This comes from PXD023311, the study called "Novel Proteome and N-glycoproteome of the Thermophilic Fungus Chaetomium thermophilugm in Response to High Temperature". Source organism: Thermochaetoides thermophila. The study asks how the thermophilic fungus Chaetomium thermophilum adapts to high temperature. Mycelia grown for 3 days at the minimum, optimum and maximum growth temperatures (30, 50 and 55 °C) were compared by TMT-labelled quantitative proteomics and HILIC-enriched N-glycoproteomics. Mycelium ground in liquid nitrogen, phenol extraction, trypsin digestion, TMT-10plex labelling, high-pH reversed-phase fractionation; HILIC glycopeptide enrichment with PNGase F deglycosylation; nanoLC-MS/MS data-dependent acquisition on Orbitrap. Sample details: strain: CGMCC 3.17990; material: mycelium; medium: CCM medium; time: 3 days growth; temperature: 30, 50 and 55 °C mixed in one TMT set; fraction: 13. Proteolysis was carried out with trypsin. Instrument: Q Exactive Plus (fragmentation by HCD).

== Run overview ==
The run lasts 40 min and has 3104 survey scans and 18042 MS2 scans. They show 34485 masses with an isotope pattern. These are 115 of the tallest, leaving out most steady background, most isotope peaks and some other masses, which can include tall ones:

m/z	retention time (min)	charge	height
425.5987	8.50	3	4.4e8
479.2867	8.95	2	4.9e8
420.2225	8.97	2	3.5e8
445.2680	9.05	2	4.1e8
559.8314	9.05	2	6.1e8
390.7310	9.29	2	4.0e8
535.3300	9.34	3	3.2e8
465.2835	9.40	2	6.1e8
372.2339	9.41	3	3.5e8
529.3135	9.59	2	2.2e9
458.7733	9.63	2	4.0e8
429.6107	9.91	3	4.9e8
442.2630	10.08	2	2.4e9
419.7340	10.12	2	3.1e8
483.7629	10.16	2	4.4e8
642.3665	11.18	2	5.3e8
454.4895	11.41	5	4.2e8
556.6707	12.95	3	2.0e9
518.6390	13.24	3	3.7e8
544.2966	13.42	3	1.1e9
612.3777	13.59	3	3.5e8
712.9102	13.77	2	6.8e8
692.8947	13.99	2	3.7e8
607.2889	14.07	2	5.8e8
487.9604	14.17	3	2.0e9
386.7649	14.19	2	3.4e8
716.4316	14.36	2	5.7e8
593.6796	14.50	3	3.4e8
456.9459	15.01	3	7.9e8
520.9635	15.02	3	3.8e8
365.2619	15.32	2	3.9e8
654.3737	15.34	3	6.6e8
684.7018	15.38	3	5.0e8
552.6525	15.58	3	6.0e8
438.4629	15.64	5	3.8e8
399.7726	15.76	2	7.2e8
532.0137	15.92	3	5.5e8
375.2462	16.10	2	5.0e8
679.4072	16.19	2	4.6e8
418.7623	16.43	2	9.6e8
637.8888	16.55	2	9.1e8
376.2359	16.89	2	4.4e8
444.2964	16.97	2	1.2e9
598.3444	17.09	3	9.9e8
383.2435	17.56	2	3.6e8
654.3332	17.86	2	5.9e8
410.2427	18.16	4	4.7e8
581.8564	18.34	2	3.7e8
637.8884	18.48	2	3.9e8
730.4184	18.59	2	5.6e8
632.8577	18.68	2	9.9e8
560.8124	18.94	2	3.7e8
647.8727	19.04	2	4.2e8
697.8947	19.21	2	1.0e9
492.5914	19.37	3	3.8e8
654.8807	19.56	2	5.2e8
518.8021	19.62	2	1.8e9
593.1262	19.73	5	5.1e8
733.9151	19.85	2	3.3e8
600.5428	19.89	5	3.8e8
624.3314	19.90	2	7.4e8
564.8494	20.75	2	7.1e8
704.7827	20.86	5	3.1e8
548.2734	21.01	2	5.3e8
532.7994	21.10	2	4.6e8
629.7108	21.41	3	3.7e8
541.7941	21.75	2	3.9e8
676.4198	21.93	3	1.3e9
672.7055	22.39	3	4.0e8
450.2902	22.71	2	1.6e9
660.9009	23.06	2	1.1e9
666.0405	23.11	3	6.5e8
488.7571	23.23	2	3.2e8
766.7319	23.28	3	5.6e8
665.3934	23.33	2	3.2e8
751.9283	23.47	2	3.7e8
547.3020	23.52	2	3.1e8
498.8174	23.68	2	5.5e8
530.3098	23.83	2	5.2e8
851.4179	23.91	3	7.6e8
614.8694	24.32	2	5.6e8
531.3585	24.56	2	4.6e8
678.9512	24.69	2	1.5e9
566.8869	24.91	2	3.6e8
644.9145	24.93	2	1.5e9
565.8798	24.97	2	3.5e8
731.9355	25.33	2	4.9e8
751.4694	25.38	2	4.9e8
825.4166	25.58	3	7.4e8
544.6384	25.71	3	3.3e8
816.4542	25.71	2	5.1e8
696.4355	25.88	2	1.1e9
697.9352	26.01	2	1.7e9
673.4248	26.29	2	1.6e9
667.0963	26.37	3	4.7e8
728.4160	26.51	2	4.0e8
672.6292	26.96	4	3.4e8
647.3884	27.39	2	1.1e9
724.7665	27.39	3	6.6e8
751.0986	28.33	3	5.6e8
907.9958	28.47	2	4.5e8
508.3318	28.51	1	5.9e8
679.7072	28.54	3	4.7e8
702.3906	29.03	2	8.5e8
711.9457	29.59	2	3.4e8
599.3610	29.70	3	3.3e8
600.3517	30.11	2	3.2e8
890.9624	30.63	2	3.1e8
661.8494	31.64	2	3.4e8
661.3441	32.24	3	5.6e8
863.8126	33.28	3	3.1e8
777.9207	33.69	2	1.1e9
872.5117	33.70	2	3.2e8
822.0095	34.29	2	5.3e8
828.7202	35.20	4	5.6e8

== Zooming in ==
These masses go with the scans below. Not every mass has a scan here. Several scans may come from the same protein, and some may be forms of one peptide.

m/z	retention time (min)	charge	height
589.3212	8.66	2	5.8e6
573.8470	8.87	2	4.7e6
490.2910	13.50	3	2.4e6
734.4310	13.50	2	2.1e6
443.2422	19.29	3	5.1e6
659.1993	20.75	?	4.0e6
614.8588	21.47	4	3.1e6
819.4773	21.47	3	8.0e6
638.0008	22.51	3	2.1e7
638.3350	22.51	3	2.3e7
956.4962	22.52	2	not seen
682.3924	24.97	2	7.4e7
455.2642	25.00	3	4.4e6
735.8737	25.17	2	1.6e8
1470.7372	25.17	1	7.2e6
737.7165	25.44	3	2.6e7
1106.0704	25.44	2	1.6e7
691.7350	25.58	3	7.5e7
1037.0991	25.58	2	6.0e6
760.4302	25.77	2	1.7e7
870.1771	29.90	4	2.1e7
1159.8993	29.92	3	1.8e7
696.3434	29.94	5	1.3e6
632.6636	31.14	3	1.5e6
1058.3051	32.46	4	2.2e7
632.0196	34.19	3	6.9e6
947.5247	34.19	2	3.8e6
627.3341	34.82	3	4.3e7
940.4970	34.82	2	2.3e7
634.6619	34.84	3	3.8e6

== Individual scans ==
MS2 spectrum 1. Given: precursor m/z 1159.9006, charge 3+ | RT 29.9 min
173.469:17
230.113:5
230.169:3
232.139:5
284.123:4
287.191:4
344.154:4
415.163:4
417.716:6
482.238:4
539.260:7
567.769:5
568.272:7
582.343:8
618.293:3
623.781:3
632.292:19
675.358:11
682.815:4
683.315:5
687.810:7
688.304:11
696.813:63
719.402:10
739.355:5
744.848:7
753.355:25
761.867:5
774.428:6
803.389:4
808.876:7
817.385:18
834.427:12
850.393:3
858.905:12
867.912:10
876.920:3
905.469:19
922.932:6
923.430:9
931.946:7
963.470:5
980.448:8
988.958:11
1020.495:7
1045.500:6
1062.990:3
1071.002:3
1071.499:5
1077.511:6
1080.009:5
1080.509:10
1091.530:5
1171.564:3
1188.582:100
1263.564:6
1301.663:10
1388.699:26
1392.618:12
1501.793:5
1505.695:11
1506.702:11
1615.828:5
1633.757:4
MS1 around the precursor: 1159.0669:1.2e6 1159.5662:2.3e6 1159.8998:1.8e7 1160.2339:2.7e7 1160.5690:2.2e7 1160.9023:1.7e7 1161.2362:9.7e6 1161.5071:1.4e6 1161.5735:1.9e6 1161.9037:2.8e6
Proposed peptides:
1. (+229.16)-GPPTHDENGEEIQTQNISIPADMVGC(+57.02)IIGR (almost certain, 99%)
Labelled peaks: internal QT = 230.113 | cleaved tag = 230.169 | y2 = 232.139 | internal PAD = 284.123 | b1 = 287.191 | internal TQN = 344.154 | internal PADM = 415.163 | b6++ = 417.716 | b7++ = 482.238 | b8++ = 539.260 | b9++ = 567.769 | b9++ isotope = 568.272 | b4 = 582.343 | b10-NH3++ = 623.781 | b10++ = 632.292 | y6 = 675.358 | b11-H2O++ = 687.810 | b11-NH3++ = 688.304 | b11++ = 696.813 | b5 = 719.402 | b12-NH3++ = 744.848 | b12++ = 753.355 | y7 = 774.428 | b13-NH3++ = 808.876 | b13++ = 817.385 | b6 = 834.427 | b14-H2O++ = 858.905 | b14++ = 867.912 | y8 = 905.469 | b15-H2O++ = 922.932 | b15-NH3++ = 923.430 | b15++ = 931.946 | b7 = 963.470 | b16-NH3++ = 980.448 | b16++ = 988.958 | y9 = 1020.495 | b17++ = 1045.500 | b8 = 1077.511 | b18-H2O++ = 1080.009 | b18-NH3++ = 1080.509 | y10 = 1091.530 | y11-NH3 = 1171.564 | y11 = 1188.582 | b10 = 1263.564 | y12 = 1301.663 | y13 = 1388.699 | b11 = 1392.618 | y14 = 1501.793 | b12 = 1505.695 | b12 isotope = 1506.702 | y15 = 1615.828 | b13 = 1633.757

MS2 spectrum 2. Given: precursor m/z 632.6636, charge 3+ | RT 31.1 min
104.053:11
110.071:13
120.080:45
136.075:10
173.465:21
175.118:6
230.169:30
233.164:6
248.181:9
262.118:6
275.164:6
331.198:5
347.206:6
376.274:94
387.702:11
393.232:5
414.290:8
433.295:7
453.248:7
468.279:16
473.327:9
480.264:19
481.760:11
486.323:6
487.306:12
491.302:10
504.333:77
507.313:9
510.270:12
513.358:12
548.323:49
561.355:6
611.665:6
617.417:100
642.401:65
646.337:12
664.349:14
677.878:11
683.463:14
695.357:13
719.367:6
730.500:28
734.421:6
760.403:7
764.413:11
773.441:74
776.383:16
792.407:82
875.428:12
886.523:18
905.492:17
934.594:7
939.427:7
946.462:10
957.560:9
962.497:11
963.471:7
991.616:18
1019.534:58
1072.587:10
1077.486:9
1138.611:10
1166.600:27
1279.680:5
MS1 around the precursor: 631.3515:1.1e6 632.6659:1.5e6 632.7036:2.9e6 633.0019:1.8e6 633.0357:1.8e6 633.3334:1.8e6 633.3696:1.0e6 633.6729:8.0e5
Proposed peptides:
1. (+229.16)-ALVEMLADEM(+15.99)GDK(+229.16) (almost certain, 99%)
Labelled peaks: imm(M) = 104.053 | cleaved tag = 230.169 | y1 = 376.274 | b2 = 414.290 | y2 = 491.302 | b3 = 513.358 | y3 = 548.323 | b4 = 642.401 | y4 = 695.357 | y5-CH4SO = 760.403 | b5 = 773.441 | y6-CH4SO = 875.428 | b6 = 886.523 | y6 = 939.427 | y7-CH4SO = 946.462 | b7 = 957.560 | b8 = 1072.587
Likely co-fragmented peptide: (+229.16)-YSPSQIGGFILQK(+229.16), charge 3, m/z 632.70; its peaks: b2 = 480.264 | y2 = 504.333 | y3 = 617.417 | b4 = 664.349 | y4 = 730.500 | b5 = 792.407 | b6 = 905.492 | y6 = 934.594 | y7 = 991.616 | b8 = 1019.534 | b9 = 1166.600 | b10 = 1279.680

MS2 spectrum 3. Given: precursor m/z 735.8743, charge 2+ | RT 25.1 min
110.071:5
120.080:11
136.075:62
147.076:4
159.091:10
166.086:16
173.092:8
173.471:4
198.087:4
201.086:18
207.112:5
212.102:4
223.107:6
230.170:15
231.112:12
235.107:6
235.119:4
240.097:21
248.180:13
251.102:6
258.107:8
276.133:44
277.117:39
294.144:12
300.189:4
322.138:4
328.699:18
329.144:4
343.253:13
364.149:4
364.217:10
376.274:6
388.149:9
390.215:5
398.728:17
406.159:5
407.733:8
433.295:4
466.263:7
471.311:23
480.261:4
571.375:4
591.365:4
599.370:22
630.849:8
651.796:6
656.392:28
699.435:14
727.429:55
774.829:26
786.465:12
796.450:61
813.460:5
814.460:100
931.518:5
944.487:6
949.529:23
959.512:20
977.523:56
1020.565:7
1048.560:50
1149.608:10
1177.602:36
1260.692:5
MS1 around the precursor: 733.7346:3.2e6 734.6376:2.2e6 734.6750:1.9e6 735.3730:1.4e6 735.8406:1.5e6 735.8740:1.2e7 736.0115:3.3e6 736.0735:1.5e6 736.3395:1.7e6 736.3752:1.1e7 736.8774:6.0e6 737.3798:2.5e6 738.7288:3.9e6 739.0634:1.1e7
Proposed peptides:
1. (+229.16)-LQQGASYAEQF (almost certain, 99%)
Labelled peaks: imm(F) = 120.080 | imm(Y) = 136.075 | y1 = 166.086 | internal AE-CO = 173.092 | internal AE = 201.086 | internal YA-CO = 207.112 | internal SY-CO = 223.107 | cleaved tag = 230.170 | internal YA = 235.107 | internal EQ-H2O = 240.097 | internal SY = 251.102 | internal EQ = 258.107 | y2-H2O = 276.133 | y2-NH3 = 277.117 | y2 = 294.144 | internal ASY = 322.138 | internal AEQ = 329.144 | b1 = 343.253 | internal YAE = 364.149 | y3-NH3 = 406.159 | b2 = 471.311 | a3 = 571.375 | b3 = 599.370 | b4 = 656.392 | a5 = 699.435 | b5 = 727.429 | a6 = 786.465 | b6-H2O = 796.450 | b6 = 814.460 | a7 = 949.529 | b7-H2O = 959.512 | b7 = 977.523 | a8 = 1020.565 | b8 = 1048.560 | a9 = 1149.608 | b9 = 1177.602

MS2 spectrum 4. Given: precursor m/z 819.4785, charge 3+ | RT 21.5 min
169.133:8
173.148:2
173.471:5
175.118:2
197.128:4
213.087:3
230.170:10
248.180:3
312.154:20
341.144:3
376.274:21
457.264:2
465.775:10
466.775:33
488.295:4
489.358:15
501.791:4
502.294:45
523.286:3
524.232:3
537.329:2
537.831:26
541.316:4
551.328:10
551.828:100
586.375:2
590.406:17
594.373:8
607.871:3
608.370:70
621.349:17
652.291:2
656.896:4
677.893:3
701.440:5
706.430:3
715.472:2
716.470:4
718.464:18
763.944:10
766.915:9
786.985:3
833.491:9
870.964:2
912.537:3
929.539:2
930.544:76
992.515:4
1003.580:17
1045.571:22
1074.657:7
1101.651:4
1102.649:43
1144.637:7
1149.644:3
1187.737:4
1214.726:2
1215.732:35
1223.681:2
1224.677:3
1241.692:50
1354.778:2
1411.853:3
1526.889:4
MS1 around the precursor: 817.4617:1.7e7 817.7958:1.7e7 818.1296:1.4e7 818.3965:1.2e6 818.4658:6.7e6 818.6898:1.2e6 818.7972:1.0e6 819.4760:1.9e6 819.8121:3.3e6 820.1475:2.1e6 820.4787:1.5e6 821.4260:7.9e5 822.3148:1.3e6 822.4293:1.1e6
Proposed peptides:
1. (+229.16)-K(+229.16)ETDAVIPVDPDQTLK(+229.16) (almost certain, 99%)
Labelled peaks: internal PV-CO = 169.133 | internal PV = 197.128 | internal DP = 213.087 | cleaved tag = 230.170 | internal PVD = 312.154 | internal PDQ = 341.144 | y1 = 376.274 | y6-NH3++ = 457.264 | y6++ = 465.775 | b4++ = 466.775 | y2 = 489.358 | b5++ = 502.294 | y7++ = 523.286 | internal PVDPD = 524.232 | b6++ = 551.828 | y3 = 590.406 | b7++ = 608.370 | y9++ = 621.349 | internal PVDPDQ = 652.291 | b8++ = 656.896 | y10++ = 677.893 | y4-NH3 = 701.440 | b9++ = 706.430 | b2 = 716.470 | y4 = 718.464 | b10++ = 763.944 | y5 = 833.491 | y6-H2O = 912.537 | y6 = 930.544 | b5 = 1003.580 | y7 = 1045.571 | a6 = 1074.657 | b6 = 1102.649 | y8 = 1144.637 | a7 = 1187.737 | b7 = 1215.732 | y9-H2O = 1223.681 | y9-H2O isotope = 1224.677 | y9 = 1241.692 | y10 = 1354.778 | b9 = 1411.853 | b10 = 1526.889

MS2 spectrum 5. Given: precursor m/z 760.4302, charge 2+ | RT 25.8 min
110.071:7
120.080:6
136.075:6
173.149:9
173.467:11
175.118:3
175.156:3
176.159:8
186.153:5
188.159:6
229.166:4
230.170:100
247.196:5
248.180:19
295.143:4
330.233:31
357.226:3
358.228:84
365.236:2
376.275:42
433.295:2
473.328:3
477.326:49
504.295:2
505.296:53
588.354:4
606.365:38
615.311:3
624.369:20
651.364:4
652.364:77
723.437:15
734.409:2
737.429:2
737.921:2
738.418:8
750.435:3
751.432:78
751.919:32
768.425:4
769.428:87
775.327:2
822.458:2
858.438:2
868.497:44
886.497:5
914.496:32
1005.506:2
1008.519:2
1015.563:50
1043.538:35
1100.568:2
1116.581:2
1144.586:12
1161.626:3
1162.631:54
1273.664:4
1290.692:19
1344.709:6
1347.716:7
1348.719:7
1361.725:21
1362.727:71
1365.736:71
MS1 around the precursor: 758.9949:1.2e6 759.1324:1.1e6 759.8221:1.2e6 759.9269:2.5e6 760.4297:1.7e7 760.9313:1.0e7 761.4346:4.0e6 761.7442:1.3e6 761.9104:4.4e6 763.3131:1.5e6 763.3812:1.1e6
Proposed peptides:
1. (+229.16)-QFFVYETK(+229.16) (almost certain, 99%)
Labelled peaks: imm(F) = 120.080 | imm(Y) = 136.075 | cleaved tag = 230.170 | internal FF = 295.143 | a1 = 330.233 | b1 = 358.228 | y1 = 376.275 | y2 = 477.326 | b2 = 505.296 | y3-H2O = 588.354 | y3 = 606.365 | a3 = 624.369 | b3 = 652.364 | a4 = 723.437 | b4-NH3 = 734.409 | b4 = 751.432 | parent-NH3++ = 751.919 | y4 = 769.428 | y5 = 868.497 | a5 = 886.497 | b5 = 914.496 | y6 = 1015.563 | b6 = 1043.538 | b7 = 1144.586 | y7 = 1162.631

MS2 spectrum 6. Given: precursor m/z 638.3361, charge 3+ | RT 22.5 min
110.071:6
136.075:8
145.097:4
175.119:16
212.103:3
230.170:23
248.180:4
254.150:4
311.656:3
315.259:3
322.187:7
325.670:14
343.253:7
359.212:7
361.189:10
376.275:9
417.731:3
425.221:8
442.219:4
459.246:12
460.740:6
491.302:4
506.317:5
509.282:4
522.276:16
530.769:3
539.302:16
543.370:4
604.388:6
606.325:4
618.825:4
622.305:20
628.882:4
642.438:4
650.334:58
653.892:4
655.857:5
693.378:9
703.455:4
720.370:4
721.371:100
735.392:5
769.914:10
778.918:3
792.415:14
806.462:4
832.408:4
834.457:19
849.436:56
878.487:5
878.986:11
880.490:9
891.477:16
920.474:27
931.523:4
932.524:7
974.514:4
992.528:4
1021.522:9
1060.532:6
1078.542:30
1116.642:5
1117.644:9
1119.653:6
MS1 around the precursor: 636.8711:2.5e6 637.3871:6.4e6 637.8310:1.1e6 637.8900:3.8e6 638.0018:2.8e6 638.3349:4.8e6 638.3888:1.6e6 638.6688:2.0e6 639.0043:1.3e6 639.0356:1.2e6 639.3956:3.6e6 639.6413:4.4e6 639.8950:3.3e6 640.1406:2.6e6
Proposed peptides:
1. (+229.16)-EYQALGTAGGLYHFR selected as M+1 (almost certain, 99%)
Labelled peaks: imm(H) = 110.071 | imm(Y) = 136.075 | y1 = 175.119 | cleaved tag = 230.170 | y4++ = 311.656 | y2 = 322.187 | b1 = 359.212 | y7++ = 425.221 | y3-NH3 = 442.219 | y3 = 459.246 | y8++ = 460.740 | b2 = 522.276 | y10-H2O++ = 530.769 | y4 = 622.305 | b3 = 650.334 | a4 = 693.378 | b4 = 721.371 | y5 = 735.392 | y6 = 792.415 | a5 = 806.462 | y7-NH3 = 832.408 | b5 = 834.457 | y7 = 849.436 | b6 = 891.477 | y8 = 920.474 | b7-H2O = 974.514 | b7 = 992.528 | y9 = 1021.522 | y10-H2O = 1060.532 | y10 = 1078.542

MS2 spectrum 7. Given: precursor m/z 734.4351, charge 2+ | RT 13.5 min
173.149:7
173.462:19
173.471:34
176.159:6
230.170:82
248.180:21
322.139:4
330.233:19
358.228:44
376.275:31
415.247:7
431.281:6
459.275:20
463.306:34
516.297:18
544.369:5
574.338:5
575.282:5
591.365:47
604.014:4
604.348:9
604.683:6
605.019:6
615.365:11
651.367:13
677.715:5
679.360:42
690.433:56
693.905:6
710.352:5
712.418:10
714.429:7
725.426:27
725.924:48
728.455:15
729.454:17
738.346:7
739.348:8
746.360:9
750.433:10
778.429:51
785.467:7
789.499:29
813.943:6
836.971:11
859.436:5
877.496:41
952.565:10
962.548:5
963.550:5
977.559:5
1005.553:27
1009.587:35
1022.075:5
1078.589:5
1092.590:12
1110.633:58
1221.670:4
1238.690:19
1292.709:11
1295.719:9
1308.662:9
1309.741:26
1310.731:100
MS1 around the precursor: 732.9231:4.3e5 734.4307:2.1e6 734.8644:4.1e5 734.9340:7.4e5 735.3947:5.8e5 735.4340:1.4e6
Proposed peptides:
1. (+229.16)-QTGYVVQSK(+229.16) (highly likely, 90%)
Labelled peaks: cleaved tag = 230.170 | internal TGY = 322.139 | a1 = 330.233 | b1 = 358.228 | y1 = 376.275 | a2 = 431.281 | b2 = 459.275 | y2 = 463.306 | b3 = 516.297 | y3-NH3 = 574.338 | y3 = 591.365 | a4 = 651.367 | b4 = 679.360 | y4 = 690.433 | parent-H2O++ = 725.426 | parent-NH3++ = 725.924 | a5 = 750.433 | b5 = 778.429 | y5 = 789.499 | b6 = 877.496 | y6 = 952.565 | a7 = 977.559 | b7 = 1005.553 | y7 = 1009.587 | b8 = 1092.590 | y8 = 1110.633

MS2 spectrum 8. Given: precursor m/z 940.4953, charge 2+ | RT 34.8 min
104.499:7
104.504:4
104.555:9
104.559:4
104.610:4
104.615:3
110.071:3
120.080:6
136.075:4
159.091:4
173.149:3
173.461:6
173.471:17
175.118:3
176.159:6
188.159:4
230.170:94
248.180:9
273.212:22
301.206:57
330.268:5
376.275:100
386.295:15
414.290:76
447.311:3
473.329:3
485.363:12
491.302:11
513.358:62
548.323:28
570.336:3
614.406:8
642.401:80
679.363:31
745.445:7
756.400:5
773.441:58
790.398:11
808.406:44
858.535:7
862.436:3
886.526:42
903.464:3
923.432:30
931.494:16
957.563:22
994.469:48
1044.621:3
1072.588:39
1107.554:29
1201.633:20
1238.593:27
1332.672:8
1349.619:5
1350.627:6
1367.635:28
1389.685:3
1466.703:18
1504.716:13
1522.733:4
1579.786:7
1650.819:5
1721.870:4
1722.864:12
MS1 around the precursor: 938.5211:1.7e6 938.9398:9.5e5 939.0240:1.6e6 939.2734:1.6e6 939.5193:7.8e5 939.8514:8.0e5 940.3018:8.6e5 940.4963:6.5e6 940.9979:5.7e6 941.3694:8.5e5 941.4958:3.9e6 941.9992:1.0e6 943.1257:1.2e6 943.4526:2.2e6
Compared with scan 2, the neutral mass is about 15.99 Da lighter. The peaks in common include scan 2's b4, b5, b6, b7, b8, y1, y2 and y3. Shifted by that mass: that scan's y4 to 679.363, y6 to 923.432.
Proposed peptides:
1. (+229.16)-ALVEMLADEMGDK(+229.16) (almost certain, 99%)
Labelled peaks: cleaved tag = 230.170 | a1 = 273.212 | b1 = 301.206 | y1 = 376.275 | a2 = 386.295 | b2 = 414.290 | a3 = 485.363 | y2 = 491.302 | b3 = 513.358 | y3 = 548.323 | a4 = 614.406 | b4 = 642.401 | y4 = 679.363 | a5 = 745.445 | b5 = 773.441 | y12++ = 790.398 | y5 = 808.406 | a6 = 858.535 | b6 = 886.526 | y6 = 923.432 | parent-H2O++ = 931.494 | b7 = 957.563 | y7 = 994.469 | b8 = 1072.588 | y8 = 1107.554 | b9 = 1201.633 | y9 = 1238.593 | b10 = 1332.672 | y10-H2O = 1349.619 | y10-H2O isotope = 1350.627 | y10 = 1367.635 | b11 = 1389.685 | y11 = 1466.703 | b12 = 1504.716 | y12 = 1579.786

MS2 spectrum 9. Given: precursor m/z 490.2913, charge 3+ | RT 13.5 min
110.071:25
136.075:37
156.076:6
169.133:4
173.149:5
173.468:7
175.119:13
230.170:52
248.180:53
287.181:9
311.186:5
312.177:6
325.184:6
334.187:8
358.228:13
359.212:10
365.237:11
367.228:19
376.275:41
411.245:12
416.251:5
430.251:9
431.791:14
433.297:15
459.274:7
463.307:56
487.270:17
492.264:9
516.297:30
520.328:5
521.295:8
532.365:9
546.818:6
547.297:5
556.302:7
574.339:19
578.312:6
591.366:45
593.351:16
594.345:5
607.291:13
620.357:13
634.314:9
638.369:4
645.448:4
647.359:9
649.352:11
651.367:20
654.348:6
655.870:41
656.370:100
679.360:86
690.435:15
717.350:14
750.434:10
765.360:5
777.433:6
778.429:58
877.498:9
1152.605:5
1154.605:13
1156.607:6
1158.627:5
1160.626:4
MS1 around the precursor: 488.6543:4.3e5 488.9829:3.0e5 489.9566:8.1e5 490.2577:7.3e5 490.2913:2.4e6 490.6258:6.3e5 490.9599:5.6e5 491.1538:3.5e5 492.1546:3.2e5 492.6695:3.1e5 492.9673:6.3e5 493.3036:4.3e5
Proposed peptides:
1. (+229.16)-QTGYVVQSK(+229.16) selected as M+1 (almost certain, 99%)
Labelled peaks: imm(Y) = 136.075 | cleaved tag = 230.170 | y3-H2O++ = 287.181 | b1 = 358.228 | y1 = 376.275 | b2 = 459.274 | y2 = 463.307 | b3 = 516.297 | y8-H2O++ = 546.818 | y3-NH3 = 574.339 | y3 = 591.366 | a4 = 651.367 | b4 = 679.360 | y4 = 690.435 | a5 = 750.434 | b5 = 778.429 | b6 = 877.498

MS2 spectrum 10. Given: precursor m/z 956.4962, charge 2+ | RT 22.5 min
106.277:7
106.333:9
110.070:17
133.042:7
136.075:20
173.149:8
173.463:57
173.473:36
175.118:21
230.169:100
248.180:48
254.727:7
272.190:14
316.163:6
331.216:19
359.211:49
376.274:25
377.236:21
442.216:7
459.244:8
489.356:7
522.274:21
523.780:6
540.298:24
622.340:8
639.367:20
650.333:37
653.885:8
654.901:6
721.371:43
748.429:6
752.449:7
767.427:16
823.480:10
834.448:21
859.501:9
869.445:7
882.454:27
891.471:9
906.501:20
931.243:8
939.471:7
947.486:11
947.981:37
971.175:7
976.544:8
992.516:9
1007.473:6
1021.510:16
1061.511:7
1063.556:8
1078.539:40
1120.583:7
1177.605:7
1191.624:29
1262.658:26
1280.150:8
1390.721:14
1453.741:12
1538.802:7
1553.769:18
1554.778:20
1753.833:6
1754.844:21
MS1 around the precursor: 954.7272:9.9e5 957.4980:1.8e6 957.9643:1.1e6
Proposed peptides:
1. (+229.16)-EYQALGTAGGLYHFR (almost certain, 99%)
Labelled peaks: imm(H) = 110.070 | imm(Y) = 136.075 | y1 = 175.118 | cleaved tag = 230.169 | a1 = 331.216 | b1 = 359.211 | y3-NH3 = 442.216 | y3 = 459.244 | b2 = 522.274 | a3 = 622.340 | b3 = 650.333 | b4 = 721.371 | b5 = 834.448 | b14++ = 869.445 | b6 = 891.471 | parent-H2O++ = 947.486 | parent-NH3++ = 947.981 | b7 = 992.516 | y9 = 1021.510 | y10-NH3 = 1061.511 | b8 = 1063.556 | y10 = 1078.539 | b9 = 1120.583 | b10 = 1177.605 | y11 = 1191.624 | y12 = 1262.658 | y13 = 1390.721 | b12 = 1453.741 | y14 = 1553.769 | y14 isotope = 1554.778

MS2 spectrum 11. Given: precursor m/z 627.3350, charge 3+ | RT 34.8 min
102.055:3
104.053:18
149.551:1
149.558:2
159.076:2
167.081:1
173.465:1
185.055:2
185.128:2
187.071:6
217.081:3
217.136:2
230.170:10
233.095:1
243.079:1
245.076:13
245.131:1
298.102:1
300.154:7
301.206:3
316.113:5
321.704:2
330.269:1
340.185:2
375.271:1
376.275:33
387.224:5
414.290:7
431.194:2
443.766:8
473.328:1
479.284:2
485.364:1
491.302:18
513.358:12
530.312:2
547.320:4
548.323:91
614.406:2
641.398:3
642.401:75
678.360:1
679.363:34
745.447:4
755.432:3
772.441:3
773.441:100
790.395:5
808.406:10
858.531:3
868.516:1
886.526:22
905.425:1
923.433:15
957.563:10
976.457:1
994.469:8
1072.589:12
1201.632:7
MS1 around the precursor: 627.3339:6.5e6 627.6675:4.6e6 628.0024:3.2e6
Same neutral mass as scan 8, at another charge and at about the same time. The peaks in common include that scan's y1, y2, y3, y4, y5, y6, y7 and y12++.
Proposed peptides:
1. (+229.16)-ALVEMLADEMGDK(+229.16) (almost certain, 99%)
Labelled peaks: imm(E) = 102.055 | imm(M) = 104.053 | internal AD-CO = 159.076 | internal LA = 185.128 | internal AD = 187.071 | internal DE-CO = 217.081 | internal ML-CO = 217.136 | cleaved tag = 230.170 | internal DE = 245.076 | internal ML = 245.131 | internal ADE-H2O = 298.102 | internal LAD = 300.154 | b1 = 301.206 | internal ADE = 316.113 | y4++ = 340.185 | y1 = 376.275 | b2 = 414.290 | internal MLAD = 431.194 | a3 = 485.364 | y2 = 491.302 | b3 = 513.358 | y3-H2O = 530.312 | y3 = 548.323 | a4 = 614.406 | b4 = 642.401 | y4 = 679.363 | a5 = 745.447 | b5-H2O = 755.432 | b5 = 773.441 | y12++ = 790.395 | y5 = 808.406 | a6 = 858.531 | b6-H2O = 868.516 | b6 = 886.526 | y6-H2O = 905.425 | y6 = 923.433 | b7 = 957.563 | y7-H2O = 976.457 | y7 = 994.469 | b8 = 1072.589 | b9 = 1201.632

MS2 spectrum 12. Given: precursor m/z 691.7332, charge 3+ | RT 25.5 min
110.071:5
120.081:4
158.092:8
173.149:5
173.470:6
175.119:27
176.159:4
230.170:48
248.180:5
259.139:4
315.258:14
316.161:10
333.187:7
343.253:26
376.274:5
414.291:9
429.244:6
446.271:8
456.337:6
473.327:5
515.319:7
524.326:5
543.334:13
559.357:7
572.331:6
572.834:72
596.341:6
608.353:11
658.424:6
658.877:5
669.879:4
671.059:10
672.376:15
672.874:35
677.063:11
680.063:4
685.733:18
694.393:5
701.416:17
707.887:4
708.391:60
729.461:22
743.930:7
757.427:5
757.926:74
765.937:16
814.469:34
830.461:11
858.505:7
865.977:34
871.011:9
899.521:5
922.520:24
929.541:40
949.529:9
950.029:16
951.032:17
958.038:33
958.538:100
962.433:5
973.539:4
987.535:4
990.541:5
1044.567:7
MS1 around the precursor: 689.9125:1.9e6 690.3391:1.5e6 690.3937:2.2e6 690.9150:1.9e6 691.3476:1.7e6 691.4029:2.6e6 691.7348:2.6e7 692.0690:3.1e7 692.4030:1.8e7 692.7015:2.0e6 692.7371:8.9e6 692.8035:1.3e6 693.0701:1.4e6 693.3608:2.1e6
Proposed peptides:
1. (+229.16)-LAEEK(+229.16)DAEAVILGTR (almost certain, 99%)
Labelled peaks: y1-NH3 = 158.092 | y1 = 175.119 | cleaved tag = 230.170 | y2-NH3 = 259.139 | a1 = 315.258 | y3-NH3 = 316.161 | y3 = 333.187 | b1 = 343.253 | b2 = 414.291 | y4-NH3 = 429.244 | y4 = 446.271 | b5++ = 515.319 | b3 = 543.334 | y5 = 559.357 | b6++ = 572.834 | b7++ = 608.353 | y6 = 658.424 | b4 = 672.376 | b8++ = 672.874 | parent-H2O+++ = 685.733 | y11++ = 701.416 | b9++ = 708.391 | y7 = 729.461 | y12-NH3++ = 757.427 | b10++ = 757.926 | y12++ = 765.937 | b11++ = 814.469 | y13++ = 830.461 | y8 = 858.505 | y14++ = 865.977 | b12++ = 871.011 | b13++ = 899.521 | y9 = 929.541 | y10 = 1044.567

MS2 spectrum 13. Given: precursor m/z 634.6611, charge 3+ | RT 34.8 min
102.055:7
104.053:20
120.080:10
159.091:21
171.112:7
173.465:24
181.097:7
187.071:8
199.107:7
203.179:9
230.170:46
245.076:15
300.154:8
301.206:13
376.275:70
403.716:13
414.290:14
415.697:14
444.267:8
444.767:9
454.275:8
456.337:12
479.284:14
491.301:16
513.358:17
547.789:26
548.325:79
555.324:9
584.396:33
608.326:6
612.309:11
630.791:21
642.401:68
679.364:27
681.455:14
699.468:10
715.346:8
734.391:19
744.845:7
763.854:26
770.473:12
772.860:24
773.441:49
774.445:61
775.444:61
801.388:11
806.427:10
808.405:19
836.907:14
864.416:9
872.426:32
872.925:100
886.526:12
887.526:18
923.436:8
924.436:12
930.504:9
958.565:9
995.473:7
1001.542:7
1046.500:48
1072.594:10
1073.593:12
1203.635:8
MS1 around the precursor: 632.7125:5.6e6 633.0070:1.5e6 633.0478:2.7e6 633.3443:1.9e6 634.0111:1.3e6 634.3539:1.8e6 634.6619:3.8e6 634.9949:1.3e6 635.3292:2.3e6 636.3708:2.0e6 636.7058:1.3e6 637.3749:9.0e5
Relative to scan 11, the neutral mass is about 21.98 Da heavier. Shared peaks include scan 11's b4, b5, b6, y1, y2, y3, y4 and y5. Moved by the same mass, divided by the ion's charge: scan 11's y12++ to 801.388.
Proposed peptides:
1. (+229.16)-ALVEMLADEMGDK(+229.16) with a sodium ion in place of a proton (+21.982 Da) (unlocalised) (highly likely, 90%)
Labelled peaks: imm(E) = 102.055 | imm(M) = 104.053 | cleaved tag = 230.170 | b1 = 301.206 | y1 = 376.275 | b2 = 414.290 | y2 = 491.301 | b3 = 513.358 | y3 = 548.325 | y9++ = 630.791 | b4 = 642.401 | y4 = 679.364 | y11++ = 744.845 | b5 = 773.441 | y12++ = 801.388 | y5 = 808.405 | b6 = 886.526

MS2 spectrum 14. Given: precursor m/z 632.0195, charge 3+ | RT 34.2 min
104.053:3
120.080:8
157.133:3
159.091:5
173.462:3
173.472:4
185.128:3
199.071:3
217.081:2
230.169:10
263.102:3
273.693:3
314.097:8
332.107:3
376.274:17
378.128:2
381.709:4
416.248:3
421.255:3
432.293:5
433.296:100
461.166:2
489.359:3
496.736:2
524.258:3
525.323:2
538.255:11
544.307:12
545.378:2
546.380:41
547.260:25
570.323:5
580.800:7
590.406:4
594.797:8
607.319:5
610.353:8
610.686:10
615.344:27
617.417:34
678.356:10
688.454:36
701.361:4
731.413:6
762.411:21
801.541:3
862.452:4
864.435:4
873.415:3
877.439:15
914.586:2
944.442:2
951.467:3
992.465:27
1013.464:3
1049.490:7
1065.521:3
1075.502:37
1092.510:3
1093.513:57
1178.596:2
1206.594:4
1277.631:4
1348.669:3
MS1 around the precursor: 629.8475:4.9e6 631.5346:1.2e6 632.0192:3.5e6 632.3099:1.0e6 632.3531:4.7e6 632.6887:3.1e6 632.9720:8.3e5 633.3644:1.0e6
Proposed peptides:
1. (+229.16)-WQAFDDTIAALGK(+229.16) (almost certain, 99%)
Labelled peaks: imm(F) = 120.080 | internal IA-CO = 157.133 | imm(W) = 159.091 | internal IA = 185.128 | internal DT-H2O = 199.071 | internal DT = 217.081 | cleaved tag = 230.169 | internal FD = 263.102 | y3++ = 273.693 | internal DDT-H2O = 314.097 | internal DDT = 332.107 | y1 = 376.274 | internal FDD = 378.128 | b1 = 416.248 | y2 = 433.296 | b2 = 544.307 | y3 = 546.380 | b3 = 615.344 | y4 = 617.417 | y5 = 688.454 | b4 = 762.411 | y6 = 801.541 | b5 = 877.439 | b6 = 992.465 | a7 = 1065.521 | b7-H2O = 1075.502 | b7 = 1093.513 | a8 = 1178.596 | b8 = 1206.594 | b9 = 1277.631 | b10 = 1348.669

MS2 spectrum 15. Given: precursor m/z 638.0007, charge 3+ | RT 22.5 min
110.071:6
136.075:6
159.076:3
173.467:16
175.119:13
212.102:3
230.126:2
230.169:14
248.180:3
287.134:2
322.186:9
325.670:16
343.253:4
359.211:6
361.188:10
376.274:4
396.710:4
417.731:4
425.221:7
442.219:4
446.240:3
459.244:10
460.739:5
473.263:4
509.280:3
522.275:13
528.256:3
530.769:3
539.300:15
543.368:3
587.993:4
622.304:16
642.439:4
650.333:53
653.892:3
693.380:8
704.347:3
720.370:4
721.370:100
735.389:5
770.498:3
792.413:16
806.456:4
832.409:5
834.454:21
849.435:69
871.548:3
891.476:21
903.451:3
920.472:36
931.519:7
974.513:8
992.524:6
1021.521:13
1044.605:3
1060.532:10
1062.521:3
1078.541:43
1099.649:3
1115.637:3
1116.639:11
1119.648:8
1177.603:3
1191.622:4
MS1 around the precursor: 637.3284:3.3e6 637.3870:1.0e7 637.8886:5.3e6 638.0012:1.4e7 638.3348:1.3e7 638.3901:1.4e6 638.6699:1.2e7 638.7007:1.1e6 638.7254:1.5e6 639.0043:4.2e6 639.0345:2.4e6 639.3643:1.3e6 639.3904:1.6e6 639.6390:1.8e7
The same neutral mass as scan 10, at another charge and at about the same time. The peaks in common include scan 10's b6, b7, b10, y1, y3, y9, y10 and y11.
Proposed peptides:
1. (+229.16)-EYQALGTAGGLYHFR (almost certain, 99%)
Labelled peaks: imm(H) = 110.071 | imm(Y) = 136.075 | internal GT = 159.076 | y1 = 175.119 | y3++ = 230.126 | cleaved tag = 230.169 | internal GTAG = 287.134 | y2 = 322.186 | b1 = 359.211 | y6++ = 396.710 | y7++ = 425.221 | y3-NH3 = 442.219 | y3 = 459.244 | y8++ = 460.739 | b2 = 522.275 | y10-H2O++ = 530.769 | y4 = 622.304 | b3 = 650.333 | a4 = 693.380 | b4-NH3 = 704.347 | b4 = 721.370 | y5 = 735.389 | y6 = 792.413 | a5 = 806.456 | y7-NH3 = 832.409 | b5 = 834.454 | y7 = 849.435 | b6 = 891.476 | y8-NH3 = 903.451 | y8 = 920.472 | b7-H2O = 974.513 | b7 = 992.524 | y9 = 1021.521 | y10-H2O = 1060.532 | y10 = 1078.541 | b10 = 1177.603 | y11 = 1191.622

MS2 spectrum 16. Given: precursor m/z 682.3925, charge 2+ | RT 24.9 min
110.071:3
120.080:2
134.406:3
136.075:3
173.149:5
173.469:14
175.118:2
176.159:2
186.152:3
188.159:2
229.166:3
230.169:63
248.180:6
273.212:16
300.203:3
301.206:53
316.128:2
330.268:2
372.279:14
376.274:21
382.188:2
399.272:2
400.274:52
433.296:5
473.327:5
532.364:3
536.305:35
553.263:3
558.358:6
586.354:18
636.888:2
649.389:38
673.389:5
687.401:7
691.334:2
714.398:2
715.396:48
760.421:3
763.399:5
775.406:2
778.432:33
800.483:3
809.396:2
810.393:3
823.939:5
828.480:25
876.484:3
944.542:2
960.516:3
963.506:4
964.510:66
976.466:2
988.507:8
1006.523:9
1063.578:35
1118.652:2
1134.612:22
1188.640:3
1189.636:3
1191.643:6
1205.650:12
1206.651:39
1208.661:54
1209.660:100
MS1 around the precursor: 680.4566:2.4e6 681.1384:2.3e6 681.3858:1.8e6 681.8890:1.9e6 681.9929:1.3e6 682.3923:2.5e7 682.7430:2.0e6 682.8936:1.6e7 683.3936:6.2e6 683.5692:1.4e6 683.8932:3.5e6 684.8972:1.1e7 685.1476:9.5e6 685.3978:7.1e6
Proposed peptides:
1. (+229.16)-AVWEIC(+57.02)K(+229.16) (almost certain, 99%)
Labelled peaks: cleaved tag = 230.169 | a1 = 273.212 | b1 = 301.206 | internal WE = 316.128 | a2 = 372.279 | y1 = 376.274 | b2 = 400.274 | y2 = 536.305 | a3 = 558.358 | b3 = 586.354 | y3 = 649.389 | parent-H2O++ = 673.389 | a4 = 687.401 | b4 = 715.396 | y4-H2O = 760.421 | y4 = 778.432 | a5 = 800.483 | b5 = 828.480 | a6 = 960.516 | y5 = 964.510 | b6 = 988.507 | y6 = 1063.578

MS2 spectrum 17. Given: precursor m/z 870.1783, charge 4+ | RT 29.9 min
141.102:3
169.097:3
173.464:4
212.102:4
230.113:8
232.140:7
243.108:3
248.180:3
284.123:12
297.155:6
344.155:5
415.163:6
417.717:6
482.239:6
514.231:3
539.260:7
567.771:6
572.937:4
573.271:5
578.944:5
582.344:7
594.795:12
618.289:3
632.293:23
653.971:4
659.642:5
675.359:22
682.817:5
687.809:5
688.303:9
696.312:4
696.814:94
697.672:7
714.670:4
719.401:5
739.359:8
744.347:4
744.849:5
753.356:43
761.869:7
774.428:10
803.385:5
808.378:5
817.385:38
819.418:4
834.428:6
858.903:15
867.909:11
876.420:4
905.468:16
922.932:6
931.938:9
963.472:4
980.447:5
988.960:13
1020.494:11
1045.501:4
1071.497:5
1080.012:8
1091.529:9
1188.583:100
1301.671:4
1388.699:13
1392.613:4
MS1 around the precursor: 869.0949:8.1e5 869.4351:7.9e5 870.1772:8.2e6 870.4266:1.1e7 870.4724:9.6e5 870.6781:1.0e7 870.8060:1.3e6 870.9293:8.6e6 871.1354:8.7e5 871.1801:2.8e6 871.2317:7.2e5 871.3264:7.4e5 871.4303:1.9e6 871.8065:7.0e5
Same neutral mass as scan 1, in a different charge state and at about the same time. Recurring here: that scan's y6, y7, y8, y9, y10, y11, y12 and y13.
Proposed peptides:
1. (+229.16)-GPPTHDENGEEIQTQNISIPADMVGC(+57.02)IIGR (almost certain, 99%)
Labelled peaks: internal PA-CO = 141.102 | internal PA = 169.097 | internal QT-H2O = 212.102 | internal QT = 230.113 | y2 = 232.140 | internal QN = 243.108 | internal PAD = 284.123 | internal TQN = 344.155 | internal PADM = 415.163 | b6++ = 417.717 | b7++ = 482.239 | internal PADMV = 514.231 | b8++ = 539.260 | b9++ = 567.771 | b4 = 582.344 | y11++ = 594.795 | b10++ = 632.293 | y6 = 675.359 | b11-H2O++ = 687.809 | b11-NH3++ = 688.303 | b11++ = 696.814 | b5 = 719.401 | b12-H2O++ = 744.347 | b12-NH3++ = 744.849 | b12++ = 753.356 | y7 = 774.428 | b13-H2O++ = 808.378 | b13++ = 817.385 | b6 = 834.428 | b14-H2O++ = 858.903 | b14++ = 867.909 | y8 = 905.468 | b15-H2O++ = 922.932 | b15++ = 931.938 | b7 = 963.472 | b16-NH3++ = 980.447 | b16++ = 988.960 | y9 = 1020.494 | b17++ = 1045.501 | b18-H2O++ = 1080.012 | y10 = 1091.529 | y11 = 1188.583 | y12 = 1301.671 | y13 = 1388.699 | b11 = 1392.613

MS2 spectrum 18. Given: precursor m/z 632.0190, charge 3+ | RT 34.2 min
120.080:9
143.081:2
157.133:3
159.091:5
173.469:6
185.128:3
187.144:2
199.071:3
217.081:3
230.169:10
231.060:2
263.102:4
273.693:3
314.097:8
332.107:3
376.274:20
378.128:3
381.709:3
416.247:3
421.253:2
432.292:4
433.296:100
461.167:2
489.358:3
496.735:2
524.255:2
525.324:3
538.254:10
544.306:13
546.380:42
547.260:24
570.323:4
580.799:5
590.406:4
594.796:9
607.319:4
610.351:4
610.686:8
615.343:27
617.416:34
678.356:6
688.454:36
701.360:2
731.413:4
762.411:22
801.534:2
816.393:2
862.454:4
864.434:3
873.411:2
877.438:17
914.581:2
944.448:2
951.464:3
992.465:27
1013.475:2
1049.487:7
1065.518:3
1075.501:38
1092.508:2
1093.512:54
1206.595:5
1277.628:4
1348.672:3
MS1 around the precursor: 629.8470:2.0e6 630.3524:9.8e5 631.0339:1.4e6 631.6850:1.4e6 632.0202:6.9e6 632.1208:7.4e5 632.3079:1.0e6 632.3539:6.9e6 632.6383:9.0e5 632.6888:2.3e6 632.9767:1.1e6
The same precursor as scan 14 and at about the same time. The peaks in common include scan 14's b10, y1, y2, y3, y3++, y4, y5 and y6.
Proposed peptides:
1. (+229.16)-WQAFDDTIAALGK(+229.16) (almost certain, 99%)
Labelled peaks: imm(F) = 120.080 | internal AA = 143.081 | internal IA-CO = 157.133 | imm(W) = 159.091 | internal IA = 185.128 | internal DT-H2O = 199.071 | internal DT = 217.081 | cleaved tag = 230.169 | internal DD = 231.060 | internal FD = 263.102 | y3++ = 273.693 | internal DDT-H2O = 314.097 | internal DDT = 332.107 | y1 = 376.274 | internal FDD = 378.128 | b1 = 416.247 | y2 = 433.296 | b2 = 544.306 | y3 = 546.380 | b3 = 615.343 | y4 = 617.416 | y5 = 688.454 | b4 = 762.411 | y6 = 801.534 | b5 = 877.438 | b6 = 992.465 | a7 = 1065.518 | b7-H2O = 1075.501 | b7 = 1093.512 | b8 = 1206.595 | b9 = 1277.628 | b10 = 1348.672

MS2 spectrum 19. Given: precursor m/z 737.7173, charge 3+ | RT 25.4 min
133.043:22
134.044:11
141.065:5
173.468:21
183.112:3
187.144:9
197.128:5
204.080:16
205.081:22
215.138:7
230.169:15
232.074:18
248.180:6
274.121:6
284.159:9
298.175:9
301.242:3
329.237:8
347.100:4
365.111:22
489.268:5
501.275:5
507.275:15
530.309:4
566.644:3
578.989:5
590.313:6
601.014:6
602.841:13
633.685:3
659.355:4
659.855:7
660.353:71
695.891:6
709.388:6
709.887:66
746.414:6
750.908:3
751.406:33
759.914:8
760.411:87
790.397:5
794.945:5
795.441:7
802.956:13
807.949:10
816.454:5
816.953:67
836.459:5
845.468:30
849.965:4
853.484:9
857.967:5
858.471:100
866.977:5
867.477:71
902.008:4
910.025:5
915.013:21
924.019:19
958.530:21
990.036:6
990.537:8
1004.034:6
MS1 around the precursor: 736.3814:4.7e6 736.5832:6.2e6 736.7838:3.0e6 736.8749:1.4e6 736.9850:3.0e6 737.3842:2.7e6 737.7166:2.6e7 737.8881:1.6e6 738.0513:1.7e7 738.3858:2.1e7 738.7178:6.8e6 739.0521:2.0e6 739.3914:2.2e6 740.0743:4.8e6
Proposed peptides:
1. (+229.16)-VC(+57.02)TAEK(+229.16)D(+57.02)VTLTLC(+57.02)AD (about even, 40%)
2. (+229.16)-VC(+57.02)TAE(+57.02)K(+229.16)DVTLTLC(+57.02)AD (less likely, 35%)
3. something unlisted (less likely, 25%)
Labelled peaks, assuming the first: imm(C(cam)) = 133.043 | y1 = 134.044 | internal TL-CO = 187.144 | internal TL-H2O = 197.128 | internal C(+57.02)A-CO = 204.080 | y2 = 205.081 | internal TL = 215.138 | cleaved tag = 230.169 | internal C(+57.02)A = 232.074 | internal LC(+57.02) = 274.121 | a1 = 301.242 | b1 = 329.237 | y3-H2O = 347.100 | y3 = 365.111 | b2 = 489.268 | internal K(+229.16)D(+57.02) = 530.309 | b3 = 590.313 | internal EK(+229.16)D(+57.02) = 659.355 | b7++ = 660.353 | b8++ = 709.887 | b9-H2O++ = 751.406 | b9++ = 760.411 | b5 = 790.397 | b10-H2O++ = 807.949 | b10++ = 816.953 | b11-H2O++ = 858.471 | b11++ = 867.477 | b12-H2O++ = 915.013 | b12++ = 924.019 | b13++ = 1004.034

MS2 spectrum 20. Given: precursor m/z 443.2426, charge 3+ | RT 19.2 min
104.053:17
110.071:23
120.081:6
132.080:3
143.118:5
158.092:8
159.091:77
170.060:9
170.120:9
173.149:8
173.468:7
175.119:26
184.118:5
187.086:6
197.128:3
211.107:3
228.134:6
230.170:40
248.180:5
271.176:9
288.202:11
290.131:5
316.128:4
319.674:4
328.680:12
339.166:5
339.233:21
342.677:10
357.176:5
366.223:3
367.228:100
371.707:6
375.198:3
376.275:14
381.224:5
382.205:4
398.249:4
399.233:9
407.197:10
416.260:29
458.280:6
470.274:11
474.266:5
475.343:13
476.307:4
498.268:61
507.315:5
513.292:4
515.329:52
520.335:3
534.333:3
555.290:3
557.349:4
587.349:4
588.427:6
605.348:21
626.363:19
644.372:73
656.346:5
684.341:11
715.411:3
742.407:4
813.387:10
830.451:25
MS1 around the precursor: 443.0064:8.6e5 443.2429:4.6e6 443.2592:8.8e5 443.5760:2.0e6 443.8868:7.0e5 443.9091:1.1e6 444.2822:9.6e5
Proposed peptides:
1. (+229.16)-HMWEVQIR (almost certain, 99%)
Labelled peaks: imm(M) = 104.053 | imm(H) = 110.071 | y1-NH3 = 158.092 | imm(W) = 159.091 | y1 = 175.119 | b1++ = 184.118 | internal VQ = 228.134 | cleaved tag = 230.170 | y2-NH3 = 271.176 | y2 = 288.202 | internal WE = 316.128 | internal EVQ-H2O = 339.166 | a1 = 339.233 | b3++ = 342.677 | internal EVQ = 357.176 | b1 = 367.228 | y3-H2O = 398.249 | y3-NH3 = 399.233 | b4++ = 407.197 | y3 = 416.260 | a2 = 470.274 | b2 = 498.268 | y4 = 515.329 | y5-H2O = 626.363 | y5 = 644.372 | a3 = 656.346 | b3 = 684.341 | b4 = 813.387 | y6 = 830.451

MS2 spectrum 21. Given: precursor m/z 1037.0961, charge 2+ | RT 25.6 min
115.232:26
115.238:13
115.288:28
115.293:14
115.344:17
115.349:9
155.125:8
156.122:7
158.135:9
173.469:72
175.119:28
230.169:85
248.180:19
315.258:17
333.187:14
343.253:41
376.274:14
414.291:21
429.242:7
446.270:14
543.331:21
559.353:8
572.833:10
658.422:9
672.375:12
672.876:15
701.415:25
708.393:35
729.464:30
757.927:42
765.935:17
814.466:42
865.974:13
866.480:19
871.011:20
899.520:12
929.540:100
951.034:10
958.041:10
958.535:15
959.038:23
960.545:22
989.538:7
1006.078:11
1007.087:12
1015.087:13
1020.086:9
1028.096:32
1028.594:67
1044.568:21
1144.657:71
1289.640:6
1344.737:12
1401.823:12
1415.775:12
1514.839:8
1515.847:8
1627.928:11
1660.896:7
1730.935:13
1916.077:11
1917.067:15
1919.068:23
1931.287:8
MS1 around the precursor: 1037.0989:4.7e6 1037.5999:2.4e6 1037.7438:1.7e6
Same neutral mass as scan 12, at another charge and at about the same time. Shared peaks include that scan's y5, y6, y7, y9, y10, y11++, y12++ and y14++.
Proposed peptides:
1. (+229.16)-LAEEK(+229.16)DAEAVILGTR (almost certain, 99%)
Labelled peaks: y1 = 175.119 | cleaved tag = 230.169 | a1 = 315.258 | y3 = 333.187 | b1 = 343.253 | b2 = 414.291 | y4-NH3 = 429.242 | y4 = 446.270 | b3 = 543.331 | y5 = 559.353 | y6 = 658.422 | b4 = 672.375 | b8++ = 672.876 | y11++ = 701.415 | b9++ = 708.393 | y7 = 729.464 | b10++ = 757.927 | y12++ = 765.935 | b11++ = 814.466 | y14++ = 865.974 | y14++ isotope = 866.480 | b12++ = 871.011 | b13++ = 899.520 | y9 = 929.540 | parent-H2O++ = 1028.096 | parent-NH3++ = 1028.594 | y10 = 1044.568 | b6 = 1144.657 | b8 = 1344.737 | y11 = 1401.823 | b9 = 1415.775 | b10 = 1514.839 | b10 isotope = 1515.847 | b11 = 1627.928 | y14 = 1730.935

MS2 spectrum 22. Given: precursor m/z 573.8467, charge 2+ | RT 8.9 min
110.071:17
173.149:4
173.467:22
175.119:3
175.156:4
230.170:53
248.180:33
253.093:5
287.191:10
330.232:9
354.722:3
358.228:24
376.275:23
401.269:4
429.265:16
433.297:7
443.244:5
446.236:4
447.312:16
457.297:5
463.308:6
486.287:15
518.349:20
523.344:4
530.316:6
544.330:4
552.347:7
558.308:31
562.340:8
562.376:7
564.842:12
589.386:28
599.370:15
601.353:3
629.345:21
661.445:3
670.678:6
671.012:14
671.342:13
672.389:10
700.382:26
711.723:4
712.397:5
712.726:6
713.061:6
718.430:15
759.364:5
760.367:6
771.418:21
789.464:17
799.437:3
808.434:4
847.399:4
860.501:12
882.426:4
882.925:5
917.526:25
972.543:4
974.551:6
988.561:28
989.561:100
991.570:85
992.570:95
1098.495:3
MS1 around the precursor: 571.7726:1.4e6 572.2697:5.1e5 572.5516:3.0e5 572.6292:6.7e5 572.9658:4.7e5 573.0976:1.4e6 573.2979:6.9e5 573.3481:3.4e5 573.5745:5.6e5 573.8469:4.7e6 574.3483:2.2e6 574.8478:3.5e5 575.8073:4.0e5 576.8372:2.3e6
Proposed peptides:
1. (+229.16)-GAAEAAAK(+229.16) (almost certain, 99%)
Labelled peaks: cleaved tag = 230.170 | b1 = 287.191 | a2 = 330.232 | b2 = 358.228 | y1 = 376.275 | a3 = 401.269 | b3 = 429.265 | y2 = 447.312 | y3 = 518.349 | a4 = 530.316 | b4 = 558.308 | parent-H2O++ = 564.842 | y4 = 589.386 | a5 = 601.353 | b5 = 629.345 | a6 = 672.389 | b6 = 700.382 | y5 = 718.430 | b7 = 771.418 | y6 = 789.464 | y7 = 860.501

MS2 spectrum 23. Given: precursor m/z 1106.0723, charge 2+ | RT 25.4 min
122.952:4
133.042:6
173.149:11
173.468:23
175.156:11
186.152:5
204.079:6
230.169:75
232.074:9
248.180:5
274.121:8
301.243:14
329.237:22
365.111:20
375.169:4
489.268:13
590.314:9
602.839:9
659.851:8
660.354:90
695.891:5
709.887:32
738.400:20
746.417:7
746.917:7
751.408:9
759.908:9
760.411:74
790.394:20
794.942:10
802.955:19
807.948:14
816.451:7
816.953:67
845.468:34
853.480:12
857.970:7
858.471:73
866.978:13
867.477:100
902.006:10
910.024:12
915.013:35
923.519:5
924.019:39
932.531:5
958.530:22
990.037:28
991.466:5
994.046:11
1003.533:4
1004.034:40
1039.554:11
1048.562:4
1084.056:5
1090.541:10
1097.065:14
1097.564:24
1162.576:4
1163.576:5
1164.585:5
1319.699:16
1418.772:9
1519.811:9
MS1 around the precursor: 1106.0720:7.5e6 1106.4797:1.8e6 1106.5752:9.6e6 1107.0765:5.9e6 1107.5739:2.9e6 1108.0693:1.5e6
Proposed peptides:
1. (+229.16)-VC(+57.02)TAEK(+229.16)D(+57.02)VTLTLC(+57.02)AD (more likely than not, 65%)
2. (+229.16)-VC(+57.02)TAE(+57.02)K(+229.16)DVTLTLC(+57.02)AD (less likely, 10%)
3. something unlisted (less likely, 25%)
Labelled peaks, assuming the first: imm(C(cam)) = 133.042 | internal C(+57.02)A-CO = 204.079 | cleaved tag = 230.169 | internal C(+57.02)A = 232.074 | internal LC(+57.02) = 274.121 | a1 = 301.243 | b1 = 329.237 | y3 = 365.111 | internal TLC(+57.02) = 375.169 | b2 = 489.268 | b3 = 590.314 | b7++ = 660.354 | b8++ = 709.887 | b9-H2O++ = 751.408 | b9++ = 760.411 | b5 = 790.394 | b10-H2O++ = 807.948 | b10++ = 816.953 | b11-H2O++ = 858.471 | b11++ = 867.477 | b12-H2O++ = 915.013 | b12++ = 924.019 | b13++ = 1004.034 | b14++ = 1039.554 | parent-H2O++ = 1097.065 | parent-NH3++ = 1097.564 | b7 = 1319.699 | b8 = 1418.772 | b9 = 1519.811

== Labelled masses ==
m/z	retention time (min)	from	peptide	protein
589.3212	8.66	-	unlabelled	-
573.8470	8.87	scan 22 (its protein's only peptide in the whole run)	(+229.16)-GAAEAAAK(+229.16)	Ribosomal protein bL31m N-terminal domain-containing protein (G0SH12) (rests on one peptide)
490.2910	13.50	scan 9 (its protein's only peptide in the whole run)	(+229.16)-QTGYVVQSK(+229.16) selected as M+1	Membrane-spanning ATPase-like protein (G0S654) (rests on one peptide)
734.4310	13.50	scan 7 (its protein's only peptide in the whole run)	(+229.16)-QTGYVVQSK(+229.16)	Membrane-spanning ATPase-like protein (G0S654) (rests on one peptide)
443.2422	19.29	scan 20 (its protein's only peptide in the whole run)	(+229.16)-HMWEVQIR	Putative pre-mRNA splicing protein (G0RZZ0) (rests on one peptide)
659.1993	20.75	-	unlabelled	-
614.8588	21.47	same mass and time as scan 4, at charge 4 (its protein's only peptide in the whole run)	(+229.16)-K(+229.16)ETDAVIPVDPDQTLK(+229.16)	Uncharacterized protein (G0S7X0) (rests on one peptide)
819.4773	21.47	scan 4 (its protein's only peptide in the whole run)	(+229.16)-K(+229.16)ETDAVIPVDPDQTLK(+229.16)	Uncharacterized protein (G0S7X0) (rests on one peptide)
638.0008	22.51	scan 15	(+229.16)-EYQALGTAGGLYHFR	Mannose-1-phosphate guanyltransferase (G0SEJ5)
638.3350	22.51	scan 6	(+229.16)-EYQALGTAGGLYHFR selected as M+1	Mannose-1-phosphate guanyltransferase (G0SEJ5)
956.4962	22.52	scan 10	(+229.16)-EYQALGTAGGLYHFR	Mannose-1-phosphate guanyltransferase (G0SEJ5)
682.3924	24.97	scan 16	(+229.16)-AVWEIC(+57.02)K(+229.16)	K Homology domain-containing protein (G0S5Z9)
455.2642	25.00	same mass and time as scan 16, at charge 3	(+229.16)-AVWEIC(+57.02)K(+229.16)	K Homology domain-containing protein (G0S5Z9)
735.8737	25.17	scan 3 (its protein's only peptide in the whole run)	(+229.16)-LQQGASYAEQF	Bys1 family protein (G0S763) (rests on one peptide)
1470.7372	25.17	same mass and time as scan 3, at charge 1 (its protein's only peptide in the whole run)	(+229.16)-LQQGASYAEQF	Bys1 family protein (G0S763) (rests on one peptide)
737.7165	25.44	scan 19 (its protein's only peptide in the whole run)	(+229.16)-VC(+57.02)TAEK(+229.16)D(+57.02)VTLTLC(+57.02)AD (only a guess)	Bys1 family protein (G0S763), if the peptide is right (rests on one peptide)
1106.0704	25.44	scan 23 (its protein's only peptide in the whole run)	(+229.16)-VC(+57.02)TAEK(+229.16)D(+57.02)VTLTLC(+57.02)AD (uncertain)	Bys1 family protein (G0S763), if the peptide is right (rests on one peptide)
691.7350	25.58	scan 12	(+229.16)-LAEEK(+229.16)DAEAVILGTR	Mannose-1-phosphate guanyltransferase (G0SEJ5)
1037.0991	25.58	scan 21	(+229.16)-LAEEK(+229.16)DAEAVILGTR	Mannose-1-phosphate guanyltransferase (G0SEJ5)
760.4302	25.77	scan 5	(+229.16)-QFFVYETK(+229.16)	Mannose-1-phosphate guanyltransferase (G0SEJ5)
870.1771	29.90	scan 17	(+229.16)-GPPTHDENGEEIQTQNISIPADMVGC(+57.02)IIGR	K Homology domain-containing protein (G0S5Z9)
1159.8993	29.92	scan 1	(+229.16)-GPPTHDENGEEIQTQNISIPADMVGC(+57.02)IIGR	K Homology domain-containing protein (G0S5Z9)
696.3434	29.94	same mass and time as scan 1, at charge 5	(+229.16)-GPPTHDENGEEIQTQNISIPADMVGC(+57.02)IIGR	K Homology domain-containing protein (G0S5Z9)
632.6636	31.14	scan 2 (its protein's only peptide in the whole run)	(+229.16)-ALVEMLADEM(+15.99)GDK(+229.16)	DnaJ homolog 1, mitochondrial (G0S3Q7) (rests on one peptide)
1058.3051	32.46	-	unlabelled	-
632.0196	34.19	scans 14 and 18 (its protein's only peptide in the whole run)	(+229.16)-WQAFDDTIAALGK(+229.16)	Uncharacterized protein (G0SHX9) (rests on one peptide)
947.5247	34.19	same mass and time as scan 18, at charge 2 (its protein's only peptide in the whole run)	(+229.16)-WQAFDDTIAALGK(+229.16)	Uncharacterized protein (G0SHX9) (rests on one peptide)
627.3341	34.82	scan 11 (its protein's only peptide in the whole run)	(+229.16)-ALVEMLADEMGDK(+229.16)	DnaJ homolog 1, mitochondrial (G0S3Q7) (rests on one peptide)
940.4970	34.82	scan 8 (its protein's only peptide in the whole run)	(+229.16)-ALVEMLADEMGDK(+229.16)	DnaJ homolog 1, mitochondrial (G0S3Q7) (rests on one peptide)
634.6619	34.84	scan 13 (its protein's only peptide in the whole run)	(+229.16)-ALVEMLADEMGDK(+229.16) and a sodium ion in place of a proton (+21.982 Da), position not fixed by the fragments	DnaJ homolog 1, mitochondrial (G0S3Q7) (rests on one peptide)

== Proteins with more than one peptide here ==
- Scans 1, 16 and 17: 2 peptides of K Homology domain-containing protein (CTHT_0025510, G0S5Z9, Chaetomium thermophilum). These scans cover residues 197-203 and 265-294 of its 373 residues.
- Scans 5, 6, 10, 12, 15 and 21: 3 peptides of Mannose-1-phosphate guanyltransferase (CTHT_0063970, G0SEJ5, Chaetomium thermophilum). These scans cover residues 101-115, 145-159 and 266-273 of its 441 residues.